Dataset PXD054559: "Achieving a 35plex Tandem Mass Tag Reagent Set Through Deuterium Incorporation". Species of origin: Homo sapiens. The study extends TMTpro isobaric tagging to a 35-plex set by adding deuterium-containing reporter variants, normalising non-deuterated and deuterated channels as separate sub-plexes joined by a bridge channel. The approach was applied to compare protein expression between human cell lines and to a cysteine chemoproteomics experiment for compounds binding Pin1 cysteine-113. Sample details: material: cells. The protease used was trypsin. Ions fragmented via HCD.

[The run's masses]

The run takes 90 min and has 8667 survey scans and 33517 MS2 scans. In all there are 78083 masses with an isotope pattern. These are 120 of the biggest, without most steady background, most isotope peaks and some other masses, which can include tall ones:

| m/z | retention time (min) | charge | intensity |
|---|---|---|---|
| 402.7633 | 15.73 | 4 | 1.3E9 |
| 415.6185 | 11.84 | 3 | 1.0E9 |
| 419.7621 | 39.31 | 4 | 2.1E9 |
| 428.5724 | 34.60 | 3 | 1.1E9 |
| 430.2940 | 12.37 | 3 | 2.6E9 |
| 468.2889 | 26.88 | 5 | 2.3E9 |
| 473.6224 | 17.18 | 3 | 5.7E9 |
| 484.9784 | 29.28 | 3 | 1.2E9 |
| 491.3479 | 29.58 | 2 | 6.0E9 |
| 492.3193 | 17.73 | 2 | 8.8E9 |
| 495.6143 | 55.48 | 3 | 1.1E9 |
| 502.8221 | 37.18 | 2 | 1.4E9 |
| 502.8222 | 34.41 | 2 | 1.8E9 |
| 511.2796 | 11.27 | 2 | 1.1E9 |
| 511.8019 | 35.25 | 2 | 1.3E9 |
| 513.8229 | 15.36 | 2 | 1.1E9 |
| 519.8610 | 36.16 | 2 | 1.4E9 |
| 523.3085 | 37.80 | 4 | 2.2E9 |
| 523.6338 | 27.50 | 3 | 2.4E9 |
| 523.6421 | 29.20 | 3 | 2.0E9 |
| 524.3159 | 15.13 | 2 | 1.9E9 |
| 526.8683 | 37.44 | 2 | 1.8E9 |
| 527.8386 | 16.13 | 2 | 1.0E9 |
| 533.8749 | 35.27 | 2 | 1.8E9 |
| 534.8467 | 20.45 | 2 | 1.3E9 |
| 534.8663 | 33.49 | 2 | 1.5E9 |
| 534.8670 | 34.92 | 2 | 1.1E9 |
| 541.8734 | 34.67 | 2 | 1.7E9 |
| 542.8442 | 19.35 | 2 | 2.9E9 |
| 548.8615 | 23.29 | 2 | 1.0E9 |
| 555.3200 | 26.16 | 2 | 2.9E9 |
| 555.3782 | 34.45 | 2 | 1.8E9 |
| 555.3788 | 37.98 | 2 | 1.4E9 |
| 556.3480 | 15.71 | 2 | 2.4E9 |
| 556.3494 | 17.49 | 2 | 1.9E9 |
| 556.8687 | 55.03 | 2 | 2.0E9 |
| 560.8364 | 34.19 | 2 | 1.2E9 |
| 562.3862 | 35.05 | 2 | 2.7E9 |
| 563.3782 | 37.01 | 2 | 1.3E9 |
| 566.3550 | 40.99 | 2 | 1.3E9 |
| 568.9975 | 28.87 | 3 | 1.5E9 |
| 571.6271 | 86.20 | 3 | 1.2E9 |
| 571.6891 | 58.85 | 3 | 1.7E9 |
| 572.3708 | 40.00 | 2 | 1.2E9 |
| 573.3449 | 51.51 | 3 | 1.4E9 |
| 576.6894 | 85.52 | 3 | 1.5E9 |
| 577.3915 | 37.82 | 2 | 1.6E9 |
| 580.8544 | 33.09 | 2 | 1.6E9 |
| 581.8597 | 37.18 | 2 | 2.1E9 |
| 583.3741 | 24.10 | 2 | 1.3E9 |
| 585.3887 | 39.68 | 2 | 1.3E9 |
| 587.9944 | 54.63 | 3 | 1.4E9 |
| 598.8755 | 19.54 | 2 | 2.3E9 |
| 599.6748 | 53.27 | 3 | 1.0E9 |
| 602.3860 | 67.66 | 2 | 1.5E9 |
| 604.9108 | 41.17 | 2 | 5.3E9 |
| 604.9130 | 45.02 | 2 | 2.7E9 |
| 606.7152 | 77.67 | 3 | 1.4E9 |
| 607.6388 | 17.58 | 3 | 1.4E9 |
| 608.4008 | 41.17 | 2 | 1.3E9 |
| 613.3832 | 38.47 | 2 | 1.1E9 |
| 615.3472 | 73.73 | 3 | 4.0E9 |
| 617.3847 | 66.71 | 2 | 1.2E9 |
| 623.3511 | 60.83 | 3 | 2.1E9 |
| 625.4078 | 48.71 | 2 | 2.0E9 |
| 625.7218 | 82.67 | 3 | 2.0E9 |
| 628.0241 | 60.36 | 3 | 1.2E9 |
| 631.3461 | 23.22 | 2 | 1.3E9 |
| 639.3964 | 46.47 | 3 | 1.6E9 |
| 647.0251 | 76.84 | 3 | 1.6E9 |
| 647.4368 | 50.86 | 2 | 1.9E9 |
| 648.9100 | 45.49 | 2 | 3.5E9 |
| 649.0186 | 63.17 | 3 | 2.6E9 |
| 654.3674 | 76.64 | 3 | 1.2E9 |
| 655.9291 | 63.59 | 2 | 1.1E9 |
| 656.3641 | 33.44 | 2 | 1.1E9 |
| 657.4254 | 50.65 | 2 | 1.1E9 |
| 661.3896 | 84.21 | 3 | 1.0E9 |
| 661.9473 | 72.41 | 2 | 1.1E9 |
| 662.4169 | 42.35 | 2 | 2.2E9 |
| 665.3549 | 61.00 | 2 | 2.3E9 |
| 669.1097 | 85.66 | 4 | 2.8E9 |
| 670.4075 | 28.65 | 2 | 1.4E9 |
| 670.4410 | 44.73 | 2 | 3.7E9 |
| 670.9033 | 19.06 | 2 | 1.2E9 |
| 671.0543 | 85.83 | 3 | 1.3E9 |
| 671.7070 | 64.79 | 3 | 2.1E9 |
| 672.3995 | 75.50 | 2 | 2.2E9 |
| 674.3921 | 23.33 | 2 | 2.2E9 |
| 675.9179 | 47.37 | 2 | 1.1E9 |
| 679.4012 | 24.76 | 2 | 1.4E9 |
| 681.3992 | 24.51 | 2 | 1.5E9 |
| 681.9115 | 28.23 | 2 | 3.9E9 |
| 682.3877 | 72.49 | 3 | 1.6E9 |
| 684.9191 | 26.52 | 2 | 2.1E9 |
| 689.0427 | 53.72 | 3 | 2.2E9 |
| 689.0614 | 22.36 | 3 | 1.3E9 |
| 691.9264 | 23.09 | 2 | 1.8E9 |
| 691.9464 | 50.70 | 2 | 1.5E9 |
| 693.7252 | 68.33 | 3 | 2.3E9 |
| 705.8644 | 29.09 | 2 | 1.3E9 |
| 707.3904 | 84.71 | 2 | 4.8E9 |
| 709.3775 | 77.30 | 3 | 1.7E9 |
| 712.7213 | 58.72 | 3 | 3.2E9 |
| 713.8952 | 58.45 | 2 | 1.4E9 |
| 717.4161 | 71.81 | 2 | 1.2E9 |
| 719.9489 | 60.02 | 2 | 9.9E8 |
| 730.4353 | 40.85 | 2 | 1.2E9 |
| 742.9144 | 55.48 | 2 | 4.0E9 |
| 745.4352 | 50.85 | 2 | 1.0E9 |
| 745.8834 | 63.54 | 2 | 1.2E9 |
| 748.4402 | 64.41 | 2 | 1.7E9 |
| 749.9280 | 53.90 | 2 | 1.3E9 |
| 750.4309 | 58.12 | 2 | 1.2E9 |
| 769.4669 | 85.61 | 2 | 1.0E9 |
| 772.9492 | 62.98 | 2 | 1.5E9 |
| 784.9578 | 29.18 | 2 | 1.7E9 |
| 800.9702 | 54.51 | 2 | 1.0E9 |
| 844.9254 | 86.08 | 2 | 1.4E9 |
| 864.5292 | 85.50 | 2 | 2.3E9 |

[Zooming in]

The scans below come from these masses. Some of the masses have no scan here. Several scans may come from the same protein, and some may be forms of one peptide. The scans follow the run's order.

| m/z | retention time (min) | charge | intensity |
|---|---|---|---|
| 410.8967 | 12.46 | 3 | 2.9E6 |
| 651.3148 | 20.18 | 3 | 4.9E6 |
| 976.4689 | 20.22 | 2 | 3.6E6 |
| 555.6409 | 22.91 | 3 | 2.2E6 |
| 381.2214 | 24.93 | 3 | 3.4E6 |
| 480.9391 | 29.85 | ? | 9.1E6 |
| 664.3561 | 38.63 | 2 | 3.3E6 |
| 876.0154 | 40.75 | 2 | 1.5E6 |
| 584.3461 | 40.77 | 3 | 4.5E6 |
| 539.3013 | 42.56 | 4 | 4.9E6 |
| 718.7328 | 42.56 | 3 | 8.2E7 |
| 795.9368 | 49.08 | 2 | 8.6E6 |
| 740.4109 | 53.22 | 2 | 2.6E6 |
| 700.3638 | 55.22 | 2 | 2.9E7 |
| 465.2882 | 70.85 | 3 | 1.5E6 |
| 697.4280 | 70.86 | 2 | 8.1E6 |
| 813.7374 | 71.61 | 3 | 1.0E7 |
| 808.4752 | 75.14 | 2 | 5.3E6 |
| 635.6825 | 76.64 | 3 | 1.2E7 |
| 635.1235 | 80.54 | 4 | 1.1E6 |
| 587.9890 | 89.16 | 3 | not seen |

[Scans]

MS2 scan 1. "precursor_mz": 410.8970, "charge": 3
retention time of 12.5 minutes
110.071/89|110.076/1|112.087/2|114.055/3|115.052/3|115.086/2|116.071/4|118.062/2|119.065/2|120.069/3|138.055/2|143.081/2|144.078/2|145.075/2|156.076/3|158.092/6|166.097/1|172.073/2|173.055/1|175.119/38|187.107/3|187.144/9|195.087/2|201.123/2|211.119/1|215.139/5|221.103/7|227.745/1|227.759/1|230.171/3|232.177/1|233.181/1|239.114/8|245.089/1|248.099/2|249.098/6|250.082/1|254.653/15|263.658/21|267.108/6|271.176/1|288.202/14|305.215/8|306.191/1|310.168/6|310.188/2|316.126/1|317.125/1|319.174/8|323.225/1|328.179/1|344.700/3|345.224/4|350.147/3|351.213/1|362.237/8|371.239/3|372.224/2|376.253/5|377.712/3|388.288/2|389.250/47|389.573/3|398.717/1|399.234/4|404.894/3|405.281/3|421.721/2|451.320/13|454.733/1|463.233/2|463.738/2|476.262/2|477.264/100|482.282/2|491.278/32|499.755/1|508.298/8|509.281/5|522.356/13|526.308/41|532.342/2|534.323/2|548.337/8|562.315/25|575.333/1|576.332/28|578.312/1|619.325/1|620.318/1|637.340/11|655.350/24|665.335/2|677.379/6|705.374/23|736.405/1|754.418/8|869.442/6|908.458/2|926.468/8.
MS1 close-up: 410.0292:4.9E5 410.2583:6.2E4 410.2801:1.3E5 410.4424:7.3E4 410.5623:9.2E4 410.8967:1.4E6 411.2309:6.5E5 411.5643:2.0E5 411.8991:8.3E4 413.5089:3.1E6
Marked peaks:
y1 +R: 175.119
y2 +I: 288.202
y3 +T: 389.250
y4 +H: 526.308
y4++: 263.658
y5 +E: 655.350
y5++: 328.179
y6 +V: 754.418
y6++: 377.712
y7 +D: 869.442
b1 +(tmtpro)-G: 362.237
b2 +D: 477.264
b3 +V: 576.332
b4 +E: 705.374
b5++ +H: 421.721
y1-NH3: 158.092
y2-NH3: 271.176
y3-H2O: 371.239
y3-NH3: 372.224
y4-H2O: 508.298
y4-NH3: 509.281
y4-H2O++: 254.653
y5-H2O: 637.340
y5-H2O++: 319.174
y6-H2O: 736.405
b6-H2O++: 463.233
a3: 548.337
a4: 677.379
precursor-H2O+++: 404.894
internal-TI-CO: 187.144
internal-HT-CO: 211.119
internal-TI: 215.139
internal-HT-H2O: 221.103
internal-HT: 239.114
internal-EH-H2O: 249.098
internal-EH: 267.108
H immonium: 110.071
R-NH3 immonium: 112.087
tag ion: 305.215
b6-H2O++ iso1: 463.738
Ranked matches:
- (tmtpro)-GDVEHTIR	high

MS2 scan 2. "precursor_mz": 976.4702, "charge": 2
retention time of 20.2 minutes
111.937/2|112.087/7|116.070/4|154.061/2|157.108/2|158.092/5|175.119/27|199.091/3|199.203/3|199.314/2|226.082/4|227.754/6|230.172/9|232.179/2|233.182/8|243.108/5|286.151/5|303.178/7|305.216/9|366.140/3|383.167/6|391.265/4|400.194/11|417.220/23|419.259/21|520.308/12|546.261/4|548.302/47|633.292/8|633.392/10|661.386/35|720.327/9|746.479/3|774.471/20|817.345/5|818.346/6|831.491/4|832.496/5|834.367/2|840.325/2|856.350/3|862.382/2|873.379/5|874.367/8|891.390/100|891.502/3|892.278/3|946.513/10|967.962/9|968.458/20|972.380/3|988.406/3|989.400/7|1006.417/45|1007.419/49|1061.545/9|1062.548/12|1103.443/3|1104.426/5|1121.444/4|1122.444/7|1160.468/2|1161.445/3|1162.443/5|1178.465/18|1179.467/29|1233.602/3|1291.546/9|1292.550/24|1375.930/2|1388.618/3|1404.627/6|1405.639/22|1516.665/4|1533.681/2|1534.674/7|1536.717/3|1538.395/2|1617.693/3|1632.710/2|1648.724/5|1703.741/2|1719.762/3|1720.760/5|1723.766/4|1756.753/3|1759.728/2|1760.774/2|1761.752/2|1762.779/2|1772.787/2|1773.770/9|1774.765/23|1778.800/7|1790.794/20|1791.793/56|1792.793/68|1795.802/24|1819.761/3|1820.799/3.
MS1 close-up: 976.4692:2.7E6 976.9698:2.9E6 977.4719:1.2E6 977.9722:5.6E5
Marked peaks:
y1 +R: 175.119
y2 +Q: 303.178
y3 +N: 417.220
y4 +E: 546.261
y5 +S: 633.292
y6 +S: 720.327
y7 +N: 834.367
y8 +G: 891.390
y9 +D: 1006.417
y10 +D: 1121.444
y11 +G: 1178.465
y12 +L: 1291.546
y13 +L: 1404.627
y14 +E: 1533.681
b1 +(tmtpro)-N: 419.259
b2 +E: 548.302
b3 +L: 661.386
b4 +L: 774.471
b5 +G: 831.491
b6 +D: 946.513
b7 +D: 1061.545
y1-H2O: 157.108
y1-NH3: 158.092
y2-NH3: 286.151
y3-NH3: 400.194
y7-NH3: 817.345
y8-H2O: 873.379
y8-NH3: 874.367
y9-H2O: 988.406
y9-NH3: 989.400
y10-H2O: 1103.443
y10-NH3: 1104.426
y11-H2O: 1160.468
y11-NH3: 1161.445
y14-NH3: 1516.665
b13-NH3: 1632.710
b14-NH3: 1760.774
a1: 391.265
a2: 520.308
a3: 633.392
precursor-NH3++: 967.962
internal-NQ: 243.108
R-NH3 immonium: 112.087
tag ion: 305.216
precursor-NH3++ iso1: 968.458
y9 iso1: 1007.419
b7 iso1: 1062.548
Ranked matches:
- (tmtpro)-NELLGDDGNSSENQR	high

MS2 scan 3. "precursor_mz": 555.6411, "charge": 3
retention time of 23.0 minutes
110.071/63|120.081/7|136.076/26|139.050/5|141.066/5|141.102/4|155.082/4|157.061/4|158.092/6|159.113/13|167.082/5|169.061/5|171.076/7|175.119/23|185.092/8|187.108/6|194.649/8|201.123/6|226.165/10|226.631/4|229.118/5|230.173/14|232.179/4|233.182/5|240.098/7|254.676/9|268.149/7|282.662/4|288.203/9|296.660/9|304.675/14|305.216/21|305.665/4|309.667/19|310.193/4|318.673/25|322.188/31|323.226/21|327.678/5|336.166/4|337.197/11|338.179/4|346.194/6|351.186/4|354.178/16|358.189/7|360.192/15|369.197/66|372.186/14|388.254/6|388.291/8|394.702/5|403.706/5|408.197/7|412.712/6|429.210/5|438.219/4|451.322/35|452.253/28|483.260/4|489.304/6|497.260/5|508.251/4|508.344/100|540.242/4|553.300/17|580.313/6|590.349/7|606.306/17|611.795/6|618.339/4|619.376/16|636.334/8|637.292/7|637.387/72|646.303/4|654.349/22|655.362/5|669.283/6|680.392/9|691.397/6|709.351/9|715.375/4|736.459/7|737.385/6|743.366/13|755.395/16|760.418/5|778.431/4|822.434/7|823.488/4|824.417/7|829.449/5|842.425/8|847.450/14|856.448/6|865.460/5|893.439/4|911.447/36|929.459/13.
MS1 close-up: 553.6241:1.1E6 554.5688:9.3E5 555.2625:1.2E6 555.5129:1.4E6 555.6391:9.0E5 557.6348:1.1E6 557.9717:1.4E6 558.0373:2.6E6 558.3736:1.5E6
Marked peaks:
y1 +K(tmtpro): 451.322
y1++: 226.165
y2 +G: 508.344
y2++: 254.676
y3 +E: 637.387
y4 +V: 736.459
y5 +S: 823.488
b1 +(tmtpro)-M(ox): 452.253
b2 +T: 553.300
b3 +T: 654.349
b4 +T: 755.395
b5 +S: 842.425
b6 +S: 929.459
y3-H2O: 619.376
y3-H2O++: 310.193
b2-CH4SO: 489.304
b3-CH4SO: 590.349
b3-H2O: 636.334
b4-CH4SO: 691.397
b4-H2O: 737.385
b5-CH4SO: 778.431
b5-H2O: 824.417
b6-CH4SO: 865.460
b6-H2O: 911.447
tag ion: 305.216
Ranked matches:
- (tmtpro)-M(ox)TTTSSVEGK(tmtpro)	high

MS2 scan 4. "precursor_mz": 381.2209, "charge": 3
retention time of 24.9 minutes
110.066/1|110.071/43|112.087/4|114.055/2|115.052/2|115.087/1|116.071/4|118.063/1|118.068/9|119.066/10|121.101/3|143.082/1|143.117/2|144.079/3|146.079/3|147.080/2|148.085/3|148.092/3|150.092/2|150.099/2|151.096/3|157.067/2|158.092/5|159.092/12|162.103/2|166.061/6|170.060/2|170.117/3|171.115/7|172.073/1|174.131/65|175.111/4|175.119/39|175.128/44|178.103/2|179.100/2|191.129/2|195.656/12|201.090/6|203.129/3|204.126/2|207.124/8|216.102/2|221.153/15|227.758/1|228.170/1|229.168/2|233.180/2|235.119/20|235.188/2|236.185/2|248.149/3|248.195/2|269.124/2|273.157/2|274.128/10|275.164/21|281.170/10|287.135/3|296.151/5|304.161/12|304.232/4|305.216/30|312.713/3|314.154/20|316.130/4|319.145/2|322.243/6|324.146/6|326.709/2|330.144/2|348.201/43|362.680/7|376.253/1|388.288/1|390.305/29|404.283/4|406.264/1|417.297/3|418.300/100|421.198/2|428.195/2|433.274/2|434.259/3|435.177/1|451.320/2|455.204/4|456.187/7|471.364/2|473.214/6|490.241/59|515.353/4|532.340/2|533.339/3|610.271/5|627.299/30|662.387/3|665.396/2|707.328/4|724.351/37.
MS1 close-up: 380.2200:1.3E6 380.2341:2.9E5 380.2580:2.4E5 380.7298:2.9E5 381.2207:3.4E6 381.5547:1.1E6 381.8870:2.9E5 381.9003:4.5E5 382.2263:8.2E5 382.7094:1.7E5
Marked peaks:
y1 +R: 175.119
y4 +PSM: 490.241
y5 +H: 627.299
y5++: 314.154
y6 +P: 724.351
y6++: 362.680
b1 +(tmtpro)-I: 418.300
b2 +P: 515.353
b3++ +H: 326.709
y1-NH3: 158.092
y4-NH3: 473.214
y5-NH3: 610.271
y6-NH3: 707.328
a1: 390.305
internal-PH-CO: 207.124
internal-PH: 235.119
internal-PSM: 316.130
H immonium: 110.071
R-NH3 immonium: 112.087
tag ion: 305.216
Ranked matches:
- (tmtpro)-IPHPSMR	medium

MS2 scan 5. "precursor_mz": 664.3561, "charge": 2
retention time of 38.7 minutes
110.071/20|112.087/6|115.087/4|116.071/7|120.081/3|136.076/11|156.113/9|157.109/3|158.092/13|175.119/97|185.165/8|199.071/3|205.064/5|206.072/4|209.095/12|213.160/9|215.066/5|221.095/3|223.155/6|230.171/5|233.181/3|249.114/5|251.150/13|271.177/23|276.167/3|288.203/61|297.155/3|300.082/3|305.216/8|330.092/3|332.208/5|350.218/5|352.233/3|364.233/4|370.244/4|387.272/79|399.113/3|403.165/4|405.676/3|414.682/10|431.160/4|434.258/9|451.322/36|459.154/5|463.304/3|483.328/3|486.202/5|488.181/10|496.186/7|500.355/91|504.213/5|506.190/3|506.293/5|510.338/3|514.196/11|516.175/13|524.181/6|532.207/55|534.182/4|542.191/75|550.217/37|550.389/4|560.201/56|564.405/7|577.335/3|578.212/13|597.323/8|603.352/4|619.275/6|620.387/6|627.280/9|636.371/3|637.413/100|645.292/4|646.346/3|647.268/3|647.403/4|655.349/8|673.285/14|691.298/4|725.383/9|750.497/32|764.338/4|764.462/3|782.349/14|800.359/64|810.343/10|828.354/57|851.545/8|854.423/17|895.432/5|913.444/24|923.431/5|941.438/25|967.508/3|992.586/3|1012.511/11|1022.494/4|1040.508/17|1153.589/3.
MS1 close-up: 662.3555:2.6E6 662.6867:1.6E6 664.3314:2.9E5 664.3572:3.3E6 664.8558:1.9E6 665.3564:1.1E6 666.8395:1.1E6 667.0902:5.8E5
Marked peaks: nothing assigned
Ranked matches: no reliable match

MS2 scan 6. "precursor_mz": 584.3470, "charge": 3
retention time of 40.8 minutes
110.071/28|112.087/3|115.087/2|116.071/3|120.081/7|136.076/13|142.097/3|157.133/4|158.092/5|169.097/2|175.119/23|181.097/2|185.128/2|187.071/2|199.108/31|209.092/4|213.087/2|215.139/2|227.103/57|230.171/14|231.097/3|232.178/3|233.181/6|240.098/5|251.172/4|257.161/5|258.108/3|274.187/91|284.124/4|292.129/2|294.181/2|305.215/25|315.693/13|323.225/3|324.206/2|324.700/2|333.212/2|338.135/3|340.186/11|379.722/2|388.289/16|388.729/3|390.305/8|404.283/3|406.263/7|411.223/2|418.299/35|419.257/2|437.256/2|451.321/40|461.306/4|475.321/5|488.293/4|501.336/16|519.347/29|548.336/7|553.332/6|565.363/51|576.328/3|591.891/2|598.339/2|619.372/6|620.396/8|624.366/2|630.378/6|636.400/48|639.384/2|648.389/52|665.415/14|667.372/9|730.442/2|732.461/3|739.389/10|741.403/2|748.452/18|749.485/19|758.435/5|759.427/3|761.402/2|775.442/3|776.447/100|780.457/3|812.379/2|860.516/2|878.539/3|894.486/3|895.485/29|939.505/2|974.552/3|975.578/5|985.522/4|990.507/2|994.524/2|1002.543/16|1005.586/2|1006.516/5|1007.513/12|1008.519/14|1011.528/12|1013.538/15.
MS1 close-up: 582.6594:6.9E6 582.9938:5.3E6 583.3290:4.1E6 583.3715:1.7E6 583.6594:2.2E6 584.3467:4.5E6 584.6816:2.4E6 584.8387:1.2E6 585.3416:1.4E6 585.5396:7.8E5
Marked peaks:
y1 +K(tmtpro): 451.321
y2 +N: 565.363
y3 +A: 636.400
y4 +L: 749.485
y6 +PE: 975.578
y6++: 488.293
y9++ +TEQ: 667.372
b1 +(tmtpro)-L: 418.299
b2 +T: 519.347
b3 +E: 648.389
b4 +Q: 776.447
b6 +PE: 1002.543
y2-NH3: 548.336
y3-NH3: 619.372
y4-NH3: 732.461
y5-H2O: 860.516
b2-H2O: 501.336
b3-H2O: 630.378
b4-H2O: 758.435
b4-NH3: 759.427
b6-NH3: 985.522
a1: 390.305
a3: 620.396
a4: 748.452
a6: 974.552
internal-LA-CO: 157.133
internal-LA: 185.128
internal-PE-CO: 199.108
internal-PE-H2O: 209.092
internal-TE-H2O: 213.087
internal-PE: 227.103
internal-TE: 231.097
internal-EQ-H2O: 240.098
internal-EQ: 258.108
internal-PEL: 340.186
internal-PELA: 411.223
tag ion: 305.215
Ranked matches:
- (tmtpro)-LTEQPELANK(tmtpro)	high

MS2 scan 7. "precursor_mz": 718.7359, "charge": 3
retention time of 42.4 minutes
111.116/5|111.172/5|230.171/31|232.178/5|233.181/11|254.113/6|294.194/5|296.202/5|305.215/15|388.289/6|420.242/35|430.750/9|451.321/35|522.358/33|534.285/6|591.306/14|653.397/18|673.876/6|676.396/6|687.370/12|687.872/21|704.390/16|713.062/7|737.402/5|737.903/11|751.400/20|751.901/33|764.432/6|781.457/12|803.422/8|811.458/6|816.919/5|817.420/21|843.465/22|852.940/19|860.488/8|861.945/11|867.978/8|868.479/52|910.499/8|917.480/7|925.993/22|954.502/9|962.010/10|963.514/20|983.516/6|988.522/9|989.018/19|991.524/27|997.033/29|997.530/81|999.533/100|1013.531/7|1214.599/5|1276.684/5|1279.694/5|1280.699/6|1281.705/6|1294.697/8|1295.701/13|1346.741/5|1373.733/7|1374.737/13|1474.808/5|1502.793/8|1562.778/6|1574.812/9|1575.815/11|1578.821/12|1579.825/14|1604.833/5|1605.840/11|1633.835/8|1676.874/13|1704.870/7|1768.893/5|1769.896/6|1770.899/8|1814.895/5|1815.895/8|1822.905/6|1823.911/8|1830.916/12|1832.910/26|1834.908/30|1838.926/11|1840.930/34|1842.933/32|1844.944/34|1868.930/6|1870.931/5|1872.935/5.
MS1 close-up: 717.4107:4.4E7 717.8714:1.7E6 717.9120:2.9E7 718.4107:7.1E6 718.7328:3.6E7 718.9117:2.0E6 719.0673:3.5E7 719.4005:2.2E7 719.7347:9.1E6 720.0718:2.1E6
Marked peaks:
y1 +K(tmtpro): 451.321
y2 +A: 522.358
y3 +M: 653.397
y4 +Q: 781.457
y5 +E: 910.499
y9: 1294.697
y13++: 867.978
b1 +(tmtpro)-D: 420.242
b2 +N: 534.285
b3 +G: 591.306
b4 +I: 704.390
b5 +R: 860.488
b5++: 430.750
b10: 1373.733
b10++: 687.370
b11++ +Q: 751.400
b12++ +M: 816.919
y4-NH3: 764.432
y9-H2O: 1276.684
b5-NH3: 843.465
a4: 676.396
precursor-NH3+++: 713.062
tag ion: 305.215
b11++ iso1: 751.901
Ranked matches:
- (tmtpro)-DNGIRPSSLEQMAK(tmtpro)	high

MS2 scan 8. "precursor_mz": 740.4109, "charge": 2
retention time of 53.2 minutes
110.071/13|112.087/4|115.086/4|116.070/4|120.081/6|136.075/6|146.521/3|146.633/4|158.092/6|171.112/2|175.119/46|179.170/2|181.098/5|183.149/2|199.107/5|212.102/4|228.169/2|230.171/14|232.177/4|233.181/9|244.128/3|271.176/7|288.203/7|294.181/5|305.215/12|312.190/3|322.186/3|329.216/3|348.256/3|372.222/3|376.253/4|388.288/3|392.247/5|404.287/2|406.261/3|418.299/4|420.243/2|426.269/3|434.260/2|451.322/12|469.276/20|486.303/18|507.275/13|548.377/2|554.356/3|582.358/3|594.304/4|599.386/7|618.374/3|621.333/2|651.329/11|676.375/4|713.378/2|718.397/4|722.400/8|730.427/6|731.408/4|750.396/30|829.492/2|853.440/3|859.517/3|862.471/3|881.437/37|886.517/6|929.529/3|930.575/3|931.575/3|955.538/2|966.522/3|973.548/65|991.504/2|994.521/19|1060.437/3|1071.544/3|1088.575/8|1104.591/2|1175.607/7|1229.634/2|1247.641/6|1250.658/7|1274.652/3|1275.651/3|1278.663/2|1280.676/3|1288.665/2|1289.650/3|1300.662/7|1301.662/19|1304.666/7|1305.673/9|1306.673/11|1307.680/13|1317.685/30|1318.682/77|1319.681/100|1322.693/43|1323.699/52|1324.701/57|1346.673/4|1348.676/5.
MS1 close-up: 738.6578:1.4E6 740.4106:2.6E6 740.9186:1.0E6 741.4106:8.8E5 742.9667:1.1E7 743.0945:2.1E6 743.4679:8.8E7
Marked peaks:
y1 +R: 175.119
y2 +L: 288.203
y4 +PT: 486.303
y5 +L: 599.386
y6 +M: 730.427
y7 +V: 829.492
y8 +G: 886.517
y9 +S: 973.548
y10 +D: 1088.575
b1 +(tmtpro)-S: 392.247
b2 +D: 507.275
b3 +S: 594.304
b4 +G: 651.329
b5 +V: 750.396
b6 +M: 881.437
b7 +L: 994.521
y1-NH3: 158.092
y2-NH3: 271.176
y3-NH3: 372.222
y4-NH3: 469.276
y5-NH3: 582.358
y9-H2O: 955.538
y10-NH3: 1071.544
a5: 722.400
a6: 853.440
a7: 966.522
precursor-H2O++: 731.408
internal-SGV: 244.128
internal-LPT-H2O: 294.181
internal-LPT: 312.190
R-NH3 immonium: 112.087
tag ion: 305.215
Ranked matches:
- (tmtpro)-SDSGVMLPTLR	high

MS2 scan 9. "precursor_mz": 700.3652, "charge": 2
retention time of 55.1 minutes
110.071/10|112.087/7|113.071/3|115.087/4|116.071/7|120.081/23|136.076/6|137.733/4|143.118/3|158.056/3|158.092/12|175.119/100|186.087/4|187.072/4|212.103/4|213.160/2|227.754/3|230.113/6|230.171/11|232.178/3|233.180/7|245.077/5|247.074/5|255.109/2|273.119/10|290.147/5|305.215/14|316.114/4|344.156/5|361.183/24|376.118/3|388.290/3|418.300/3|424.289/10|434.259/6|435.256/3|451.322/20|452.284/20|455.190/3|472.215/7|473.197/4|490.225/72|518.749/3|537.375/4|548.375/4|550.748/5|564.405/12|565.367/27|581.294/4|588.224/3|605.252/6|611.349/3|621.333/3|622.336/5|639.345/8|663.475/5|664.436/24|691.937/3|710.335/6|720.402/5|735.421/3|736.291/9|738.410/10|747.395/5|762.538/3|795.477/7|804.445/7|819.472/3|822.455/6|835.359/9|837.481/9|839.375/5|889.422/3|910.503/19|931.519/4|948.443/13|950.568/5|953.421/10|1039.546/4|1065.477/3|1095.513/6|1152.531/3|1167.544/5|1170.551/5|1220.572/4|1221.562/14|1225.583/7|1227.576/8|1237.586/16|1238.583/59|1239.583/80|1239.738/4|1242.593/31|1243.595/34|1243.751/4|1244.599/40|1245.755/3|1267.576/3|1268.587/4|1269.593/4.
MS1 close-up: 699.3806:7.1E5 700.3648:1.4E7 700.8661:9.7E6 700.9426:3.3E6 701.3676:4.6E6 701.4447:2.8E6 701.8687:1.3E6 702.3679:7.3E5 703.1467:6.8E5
Marked peaks:
y1 +R: 175.119
y2 +D: 290.147
y3 +A: 361.183
y4 +E: 490.225
y5 +D: 605.252
y6 +M: 736.291
y7 +V: 835.359
y8 +L: 948.443
b1 +(tmtpro)-F: 452.284
b2 +L: 565.367
b3 +V: 664.436
b4 +M: 795.477
b5 +D: 910.503
b6 +E: 1039.546
y1-NH3: 158.092
y2-NH3: 273.119
y3-NH3: 344.156
y4-H2O: 472.215
y4-NH3: 473.197
y5-NH3: 588.224
a1: 424.289
a2: 537.375
internal-DEA: 316.114
internal-MDE: 376.118
R-NH3 immonium: 112.087
F immonium: 120.081
tag ion: 305.215
Ranked matches:
- (tmtpro)-FLVMDEADR	high

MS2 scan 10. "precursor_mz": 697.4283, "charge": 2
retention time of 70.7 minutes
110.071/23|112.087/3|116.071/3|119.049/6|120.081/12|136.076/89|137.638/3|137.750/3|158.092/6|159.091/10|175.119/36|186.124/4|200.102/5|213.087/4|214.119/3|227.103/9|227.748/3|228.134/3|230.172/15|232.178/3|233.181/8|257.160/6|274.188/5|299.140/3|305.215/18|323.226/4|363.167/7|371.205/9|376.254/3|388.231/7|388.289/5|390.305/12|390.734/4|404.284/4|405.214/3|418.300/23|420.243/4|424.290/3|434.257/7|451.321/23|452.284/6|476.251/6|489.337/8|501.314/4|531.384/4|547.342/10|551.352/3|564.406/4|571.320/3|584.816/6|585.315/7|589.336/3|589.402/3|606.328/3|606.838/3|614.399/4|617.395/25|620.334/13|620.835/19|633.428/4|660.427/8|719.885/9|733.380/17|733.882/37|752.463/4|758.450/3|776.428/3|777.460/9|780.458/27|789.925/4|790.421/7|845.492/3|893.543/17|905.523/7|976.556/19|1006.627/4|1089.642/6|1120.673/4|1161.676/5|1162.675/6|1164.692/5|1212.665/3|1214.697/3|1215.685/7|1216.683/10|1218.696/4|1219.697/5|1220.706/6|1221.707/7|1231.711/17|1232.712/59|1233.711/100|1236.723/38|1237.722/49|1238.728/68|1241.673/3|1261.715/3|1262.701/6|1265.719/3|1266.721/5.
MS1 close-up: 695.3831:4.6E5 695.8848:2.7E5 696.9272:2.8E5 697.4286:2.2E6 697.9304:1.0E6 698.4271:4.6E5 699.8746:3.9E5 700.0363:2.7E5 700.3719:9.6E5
Marked peaks:
y1 +R: 175.119
y2 +V: 274.188
y3 +N: 388.231
y4 +I: 501.314
y5 +L: 614.399
y6 +Y: 777.460
y7 +Q: 905.523
y8 +A: 976.556
b1 +(tmtpro)-L: 418.300
b2 +A: 489.337
b3 +Q: 617.395
b4 +Y: 780.458
b5 +L: 893.543
b6 +I: 1006.627
b7 +N: 1120.673
y1-NH3: 158.092
y2-NH3: 257.160
y3-NH3: 371.205
a1: 390.305
a3: 589.402
a4: 752.463
internal-AQY: 363.167
internal-QYL: 405.214
internal-AQYL: 476.251
R-NH3 immonium: 112.087
Y immonium: 136.076
tag ion: 305.215
Ranked matches:
- (tmtpro)-LAQYLINVR	high

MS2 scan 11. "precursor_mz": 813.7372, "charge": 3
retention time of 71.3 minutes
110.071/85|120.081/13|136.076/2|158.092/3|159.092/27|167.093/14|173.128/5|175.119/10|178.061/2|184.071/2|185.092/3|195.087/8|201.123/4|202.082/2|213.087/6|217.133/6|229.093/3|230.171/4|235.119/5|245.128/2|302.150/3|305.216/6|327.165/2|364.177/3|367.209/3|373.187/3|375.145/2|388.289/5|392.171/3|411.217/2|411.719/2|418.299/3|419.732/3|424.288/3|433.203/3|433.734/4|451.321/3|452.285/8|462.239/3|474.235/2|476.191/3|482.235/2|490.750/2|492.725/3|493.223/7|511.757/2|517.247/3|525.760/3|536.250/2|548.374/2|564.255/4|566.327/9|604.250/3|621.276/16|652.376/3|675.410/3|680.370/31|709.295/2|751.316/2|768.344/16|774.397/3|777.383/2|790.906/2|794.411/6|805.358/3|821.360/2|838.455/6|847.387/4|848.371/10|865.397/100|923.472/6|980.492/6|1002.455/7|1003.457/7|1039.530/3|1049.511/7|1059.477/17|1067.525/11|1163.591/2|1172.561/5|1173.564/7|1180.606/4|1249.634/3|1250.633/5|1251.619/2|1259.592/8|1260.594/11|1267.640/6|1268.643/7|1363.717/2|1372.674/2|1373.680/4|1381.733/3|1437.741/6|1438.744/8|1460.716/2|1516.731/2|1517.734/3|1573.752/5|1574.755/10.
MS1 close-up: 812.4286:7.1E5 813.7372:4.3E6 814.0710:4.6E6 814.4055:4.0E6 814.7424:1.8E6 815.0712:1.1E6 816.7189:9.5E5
Marked peaks:
y1 +R: 175.119
y3 +GC(cam): 392.171
y4 +T: 493.223
y5 +A: 564.255
y6 +G: 621.276
y7 +F: 768.344
y8 +P: 865.397
y8++: 433.203
y9 +H: 1002.455
y10 +G: 1059.477
y11 +L: 1172.561
y12 +S: 1259.592
y13 +L: 1372.674
y15 +GS: 1516.731
y16 +G: 1573.752
b1 +(tmtpro)-F: 452.285
b2 +N: 566.327
b3 +N: 680.370
b5 +WG: 923.472
b6 +G: 980.492
b7 +S: 1067.525
b8 +L: 1180.606
b9 +S: 1267.640
b11 +LG: 1437.741
y1-NH3: 158.092
y3-NH3: 375.145
y4-NH3: 476.191
y6-NH3: 604.250
y7-NH3: 751.316
y8-H2O: 847.387
y8-NH3: 848.371
y9-H2O++: 492.725
b7-H2O: 1049.511
b9-H2O: 1249.634
a1: 424.288
a3: 652.376
a7: 1039.530
internal-GH-CO: 167.093
internal-SL-CO: 173.128
internal-GGS-H2O: 184.071
internal-GH: 195.087
internal-SL: 201.123
internal-GGS: 202.082
internal-PF-CO: 217.133
internal-NN: 229.093
internal-HP: 235.119
internal-PF: 245.128
internal-PFG: 302.150
internal-PFGA: 373.187
internal-PFGAT: 474.235
H immonium: 110.071
F immonium: 120.081
W immonium: 159.092
tag ion: 305.216
y9 iso1: 1003.457
y11 iso1: 1173.564
b9-H2O iso1: 1250.633
y12 iso1: 1260.594
b9 iso1: 1268.643
y13 iso1: 1373.680
b11 iso1: 1438.744
y15 iso1: 1517.734
Ranked matches:
- (tmtpro)-FNNWGGSLSLGHPFGATGC(cam)R	high

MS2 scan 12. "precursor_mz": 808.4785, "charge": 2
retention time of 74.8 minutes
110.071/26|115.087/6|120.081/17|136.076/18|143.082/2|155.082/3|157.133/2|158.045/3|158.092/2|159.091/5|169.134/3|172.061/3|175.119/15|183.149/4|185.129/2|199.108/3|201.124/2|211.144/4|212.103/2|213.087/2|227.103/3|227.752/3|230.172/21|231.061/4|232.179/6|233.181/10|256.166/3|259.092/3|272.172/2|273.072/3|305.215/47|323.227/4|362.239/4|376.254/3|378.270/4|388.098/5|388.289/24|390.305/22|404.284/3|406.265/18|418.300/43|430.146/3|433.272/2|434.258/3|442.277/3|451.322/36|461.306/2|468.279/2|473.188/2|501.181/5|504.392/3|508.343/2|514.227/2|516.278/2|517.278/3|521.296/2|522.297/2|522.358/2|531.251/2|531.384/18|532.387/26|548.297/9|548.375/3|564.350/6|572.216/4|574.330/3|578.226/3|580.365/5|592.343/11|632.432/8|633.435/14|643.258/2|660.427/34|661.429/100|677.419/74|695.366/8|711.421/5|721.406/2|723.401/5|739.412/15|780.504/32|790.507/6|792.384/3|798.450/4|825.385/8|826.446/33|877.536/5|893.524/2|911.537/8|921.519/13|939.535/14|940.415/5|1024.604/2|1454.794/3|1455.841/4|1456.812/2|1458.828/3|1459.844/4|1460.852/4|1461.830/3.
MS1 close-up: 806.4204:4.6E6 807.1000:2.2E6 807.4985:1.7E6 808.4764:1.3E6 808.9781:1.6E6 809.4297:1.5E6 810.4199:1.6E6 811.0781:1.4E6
Marked peaks:
y1 +K(tmtpro): 451.322
y2 +E: 580.365
y3 +P: 677.419
y4 +I: 790.507
y5 +S: 877.536
y6 +F: 1024.604
b1 +(tmtpro)-T: 406.265
b2 +W: 592.343
b3 +F: 739.412
b4 +S: 826.446
b5 +I: 939.535
b2-H2O: 574.330
b3-H2O: 721.406
b5-H2O: 921.519
a1: 378.270
a2: 564.350
a3: 711.421
a4: 798.450
a5: 911.537
F immonium: 120.081
W immonium: 159.091
tag ion: 305.215
Ranked matches:
- (tmtpro)-TWFSIPEK(tmtpro)	fairly high

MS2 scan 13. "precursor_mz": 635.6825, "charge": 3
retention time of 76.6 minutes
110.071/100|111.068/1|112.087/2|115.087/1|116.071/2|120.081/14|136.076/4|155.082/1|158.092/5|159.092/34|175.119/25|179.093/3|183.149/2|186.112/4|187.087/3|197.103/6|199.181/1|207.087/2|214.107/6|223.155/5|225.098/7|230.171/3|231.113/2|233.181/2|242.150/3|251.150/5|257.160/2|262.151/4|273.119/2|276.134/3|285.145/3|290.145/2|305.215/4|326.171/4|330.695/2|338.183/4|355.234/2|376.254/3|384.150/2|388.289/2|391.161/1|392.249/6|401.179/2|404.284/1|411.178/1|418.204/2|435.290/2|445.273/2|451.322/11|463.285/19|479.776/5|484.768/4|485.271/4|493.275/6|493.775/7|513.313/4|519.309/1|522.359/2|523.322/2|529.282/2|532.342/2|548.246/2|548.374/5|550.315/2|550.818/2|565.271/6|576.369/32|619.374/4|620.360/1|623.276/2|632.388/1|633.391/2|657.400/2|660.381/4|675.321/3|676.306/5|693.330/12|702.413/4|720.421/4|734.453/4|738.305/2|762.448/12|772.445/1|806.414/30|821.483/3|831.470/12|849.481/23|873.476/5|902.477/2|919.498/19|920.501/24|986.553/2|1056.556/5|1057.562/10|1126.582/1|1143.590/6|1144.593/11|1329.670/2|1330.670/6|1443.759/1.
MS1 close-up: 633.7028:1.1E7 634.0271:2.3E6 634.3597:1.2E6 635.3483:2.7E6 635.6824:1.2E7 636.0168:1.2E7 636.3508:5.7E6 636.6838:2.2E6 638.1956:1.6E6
Marked peaks:
y1 +R: 175.119
y2 +D: 290.145
y3 +Q: 418.204
y4 +F: 565.271
y5 +Q: 693.330
y6 +I: 806.414
y7 +L: 919.498
y8 +H: 1056.556
y9 +S: 1143.590
y10 +W: 1329.670
b1 +(tmtpro)-S: 392.249
b2 +A: 463.285
b3 +L: 576.369
b4 +W: 762.448
b5 +S: 849.481
b6++ +H: 493.775
b7++ +L: 550.315
y1-NH3: 158.092
y2-NH3: 273.119
y3-NH3: 401.179
y4-NH3: 548.246
y5-H2O: 675.321
y5-NH3: 676.306
y7-NH3: 902.477
b2-H2O: 445.273
b5-H2O: 831.470
b6-H2O++: 484.768
a2: 435.290
a3: 548.374
a4: 734.453
a5: 821.483
internal-SH-CO: 197.103
internal-SH-H2O: 207.087
internal-HL-CO: 223.155
internal-SH: 225.098
internal-IQ: 242.150
internal-HL: 251.150
internal-QF: 276.134
internal-SHL: 338.183
internal-LIQ: 355.234
internal-FQD: 391.161
internal-WSH: 411.178
H immonium: 110.071
R-NH3 immonium: 112.087
F immonium: 120.081
W immonium: 159.092
tag ion: 305.215
b6-H2O++ iso1: 485.271
Ranked matches:
- (tmtpro)-SALWSHLIQFQDR	high

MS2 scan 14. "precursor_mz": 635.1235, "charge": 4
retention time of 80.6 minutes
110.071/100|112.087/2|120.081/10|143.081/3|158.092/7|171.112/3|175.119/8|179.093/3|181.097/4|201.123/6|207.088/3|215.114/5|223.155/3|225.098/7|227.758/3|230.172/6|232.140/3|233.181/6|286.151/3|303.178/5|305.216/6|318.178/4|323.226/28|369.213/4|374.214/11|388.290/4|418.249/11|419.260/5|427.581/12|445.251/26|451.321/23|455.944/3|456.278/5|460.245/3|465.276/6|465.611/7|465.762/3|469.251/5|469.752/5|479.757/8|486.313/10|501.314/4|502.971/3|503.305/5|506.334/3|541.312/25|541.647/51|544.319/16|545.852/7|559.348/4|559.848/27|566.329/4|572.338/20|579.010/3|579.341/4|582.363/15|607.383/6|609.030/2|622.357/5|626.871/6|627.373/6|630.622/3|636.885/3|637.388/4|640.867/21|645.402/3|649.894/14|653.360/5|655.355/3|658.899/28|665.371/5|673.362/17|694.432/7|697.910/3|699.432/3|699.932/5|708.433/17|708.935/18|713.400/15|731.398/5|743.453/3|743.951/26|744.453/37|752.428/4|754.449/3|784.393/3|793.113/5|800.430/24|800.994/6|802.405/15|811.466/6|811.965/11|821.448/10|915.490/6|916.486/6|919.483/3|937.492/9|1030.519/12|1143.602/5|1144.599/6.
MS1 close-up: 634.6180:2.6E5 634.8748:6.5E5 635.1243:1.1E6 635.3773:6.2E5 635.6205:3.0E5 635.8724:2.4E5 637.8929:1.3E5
Marked peaks:
y1 +K(tmtpro): 451.321
y2 +M: 582.363
y3 +M: 713.400
y4 +S: 800.430
y5 +H: 937.492
y5++: 469.251
b3++ +(tmtpro)-K(tmtpro)FS: 486.313
b4++ +F: 559.848
b6++ +PT: 658.899
b7++ +V: 708.433
b8++ +A: 743.951
y5-H2O: 919.483
y5-H2O++: 460.245
b6-H2O++: 649.894
b7-H2O++: 699.432
precursor-NH3++++: 630.622
internal-PTVA: 369.213
H immonium: 110.071
F immonium: 120.081
tag ion: 305.216
y5++ iso1: 469.752
b7-H2O++ iso1: 699.932
b7++ iso1: 708.935
b8++ iso1: 744.453
Ranked matches:
- (tmtpro)-K(tmtpro)FSFPTVALHSMMK(tmtpro) isolated at M+1	high

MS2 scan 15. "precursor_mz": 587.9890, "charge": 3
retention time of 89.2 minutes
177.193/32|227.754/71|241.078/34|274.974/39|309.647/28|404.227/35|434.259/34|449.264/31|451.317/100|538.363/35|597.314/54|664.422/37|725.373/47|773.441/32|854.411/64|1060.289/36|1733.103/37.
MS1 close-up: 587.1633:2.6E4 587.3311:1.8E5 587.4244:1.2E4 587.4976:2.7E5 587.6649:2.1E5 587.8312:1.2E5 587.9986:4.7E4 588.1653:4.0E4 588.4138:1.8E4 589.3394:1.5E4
Marked peaks: nothing assigned
Ranked matches: not identified

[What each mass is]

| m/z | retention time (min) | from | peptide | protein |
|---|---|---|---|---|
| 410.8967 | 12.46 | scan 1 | (tmtpro)-GDVEHTIR | GMPR2 |
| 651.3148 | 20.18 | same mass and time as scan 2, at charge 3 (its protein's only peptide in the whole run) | (tmtpro)-NELLGDDGNSSENQR | VTI1A (rests on one peptide) |
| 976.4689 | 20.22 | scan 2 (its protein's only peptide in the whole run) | (tmtpro)-NELLGDDGNSSENQR | VTI1A (rests on one peptide) |
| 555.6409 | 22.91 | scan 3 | (tmtpro)-M(ox)TTTSSVEGK(tmtpro) | DHFR (or a close relative) |
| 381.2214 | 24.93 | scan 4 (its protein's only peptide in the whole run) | (tmtpro)-IPHPSMR (uncertain) | RUNX2, if the peptide is right (rests on one peptide) |
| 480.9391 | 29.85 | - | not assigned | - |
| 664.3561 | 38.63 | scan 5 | not assigned | - |
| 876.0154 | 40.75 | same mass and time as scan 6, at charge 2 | (tmtpro)-LTEQPELANK(tmtpro) | DHFR |
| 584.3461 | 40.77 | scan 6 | (tmtpro)-LTEQPELANK(tmtpro) | DHFR |
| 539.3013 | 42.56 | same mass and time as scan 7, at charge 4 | (tmtpro)-DNGIRPSSLEQMAK(tmtpro) | HADHB |
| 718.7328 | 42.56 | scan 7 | (tmtpro)-DNGIRPSSLEQMAK(tmtpro) | HADHB |
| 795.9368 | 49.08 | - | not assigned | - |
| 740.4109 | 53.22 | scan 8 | (tmtpro)-SDSGVMLPTLR | DENND5B |
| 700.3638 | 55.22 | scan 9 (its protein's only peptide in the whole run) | (tmtpro)-FLVMDEADR | DDX49 (rests on one peptide) |
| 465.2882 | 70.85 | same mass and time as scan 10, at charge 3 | (tmtpro)-LAQYLINVR | PCBP2 |
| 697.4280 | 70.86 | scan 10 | (tmtpro)-LAQYLINVR | PCBP2 |
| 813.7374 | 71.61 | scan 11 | (tmtpro)-FNNWGGSLSLGHPFGATGC(cam)R | HADHB |
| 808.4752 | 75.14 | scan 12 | (tmtpro)-TWFSIPEK(tmtpro) | DHFR (or a close relative) |
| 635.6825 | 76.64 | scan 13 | (tmtpro)-SALWSHLIQFQDR | DENND5B |
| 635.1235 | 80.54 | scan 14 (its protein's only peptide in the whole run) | (tmtpro)-K(tmtpro)FSFPTVALHSMMK(tmtpro) isolated at M+1 | DDX49 (rests on one peptide) |
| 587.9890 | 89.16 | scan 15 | not assigned | - |

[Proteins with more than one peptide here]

- Scans 3, 6 and 12: 3 peptides of Dihydrofolate reductase (DHFR, P00374). These scans cover residues 38-47, 57-64 and 100-109 of its 187 residues. 2 of the peptides could also come from a close relative.
- Scans 7 and 11: 2 peptides of Trifunctional enzyme subunit beta, mitochondrial (HADHB, P55084). These scans cover residues 278-291 and 417-436 of its 474 residues.
- Scans 8 and 13: 2 peptides of DENN domain-containing protein 5B (DENND5B, Q6ZUT9). These scans cover residues 800-812 and 833-843 of its 1274 residues.
- Scans 9 and 14: 2 peptides of Probable ATP-dependent RNA helicase DDX49 (DDX49, Q9Y6V7). These scans cover residues 148-156 and 270-283 of its 483 residues.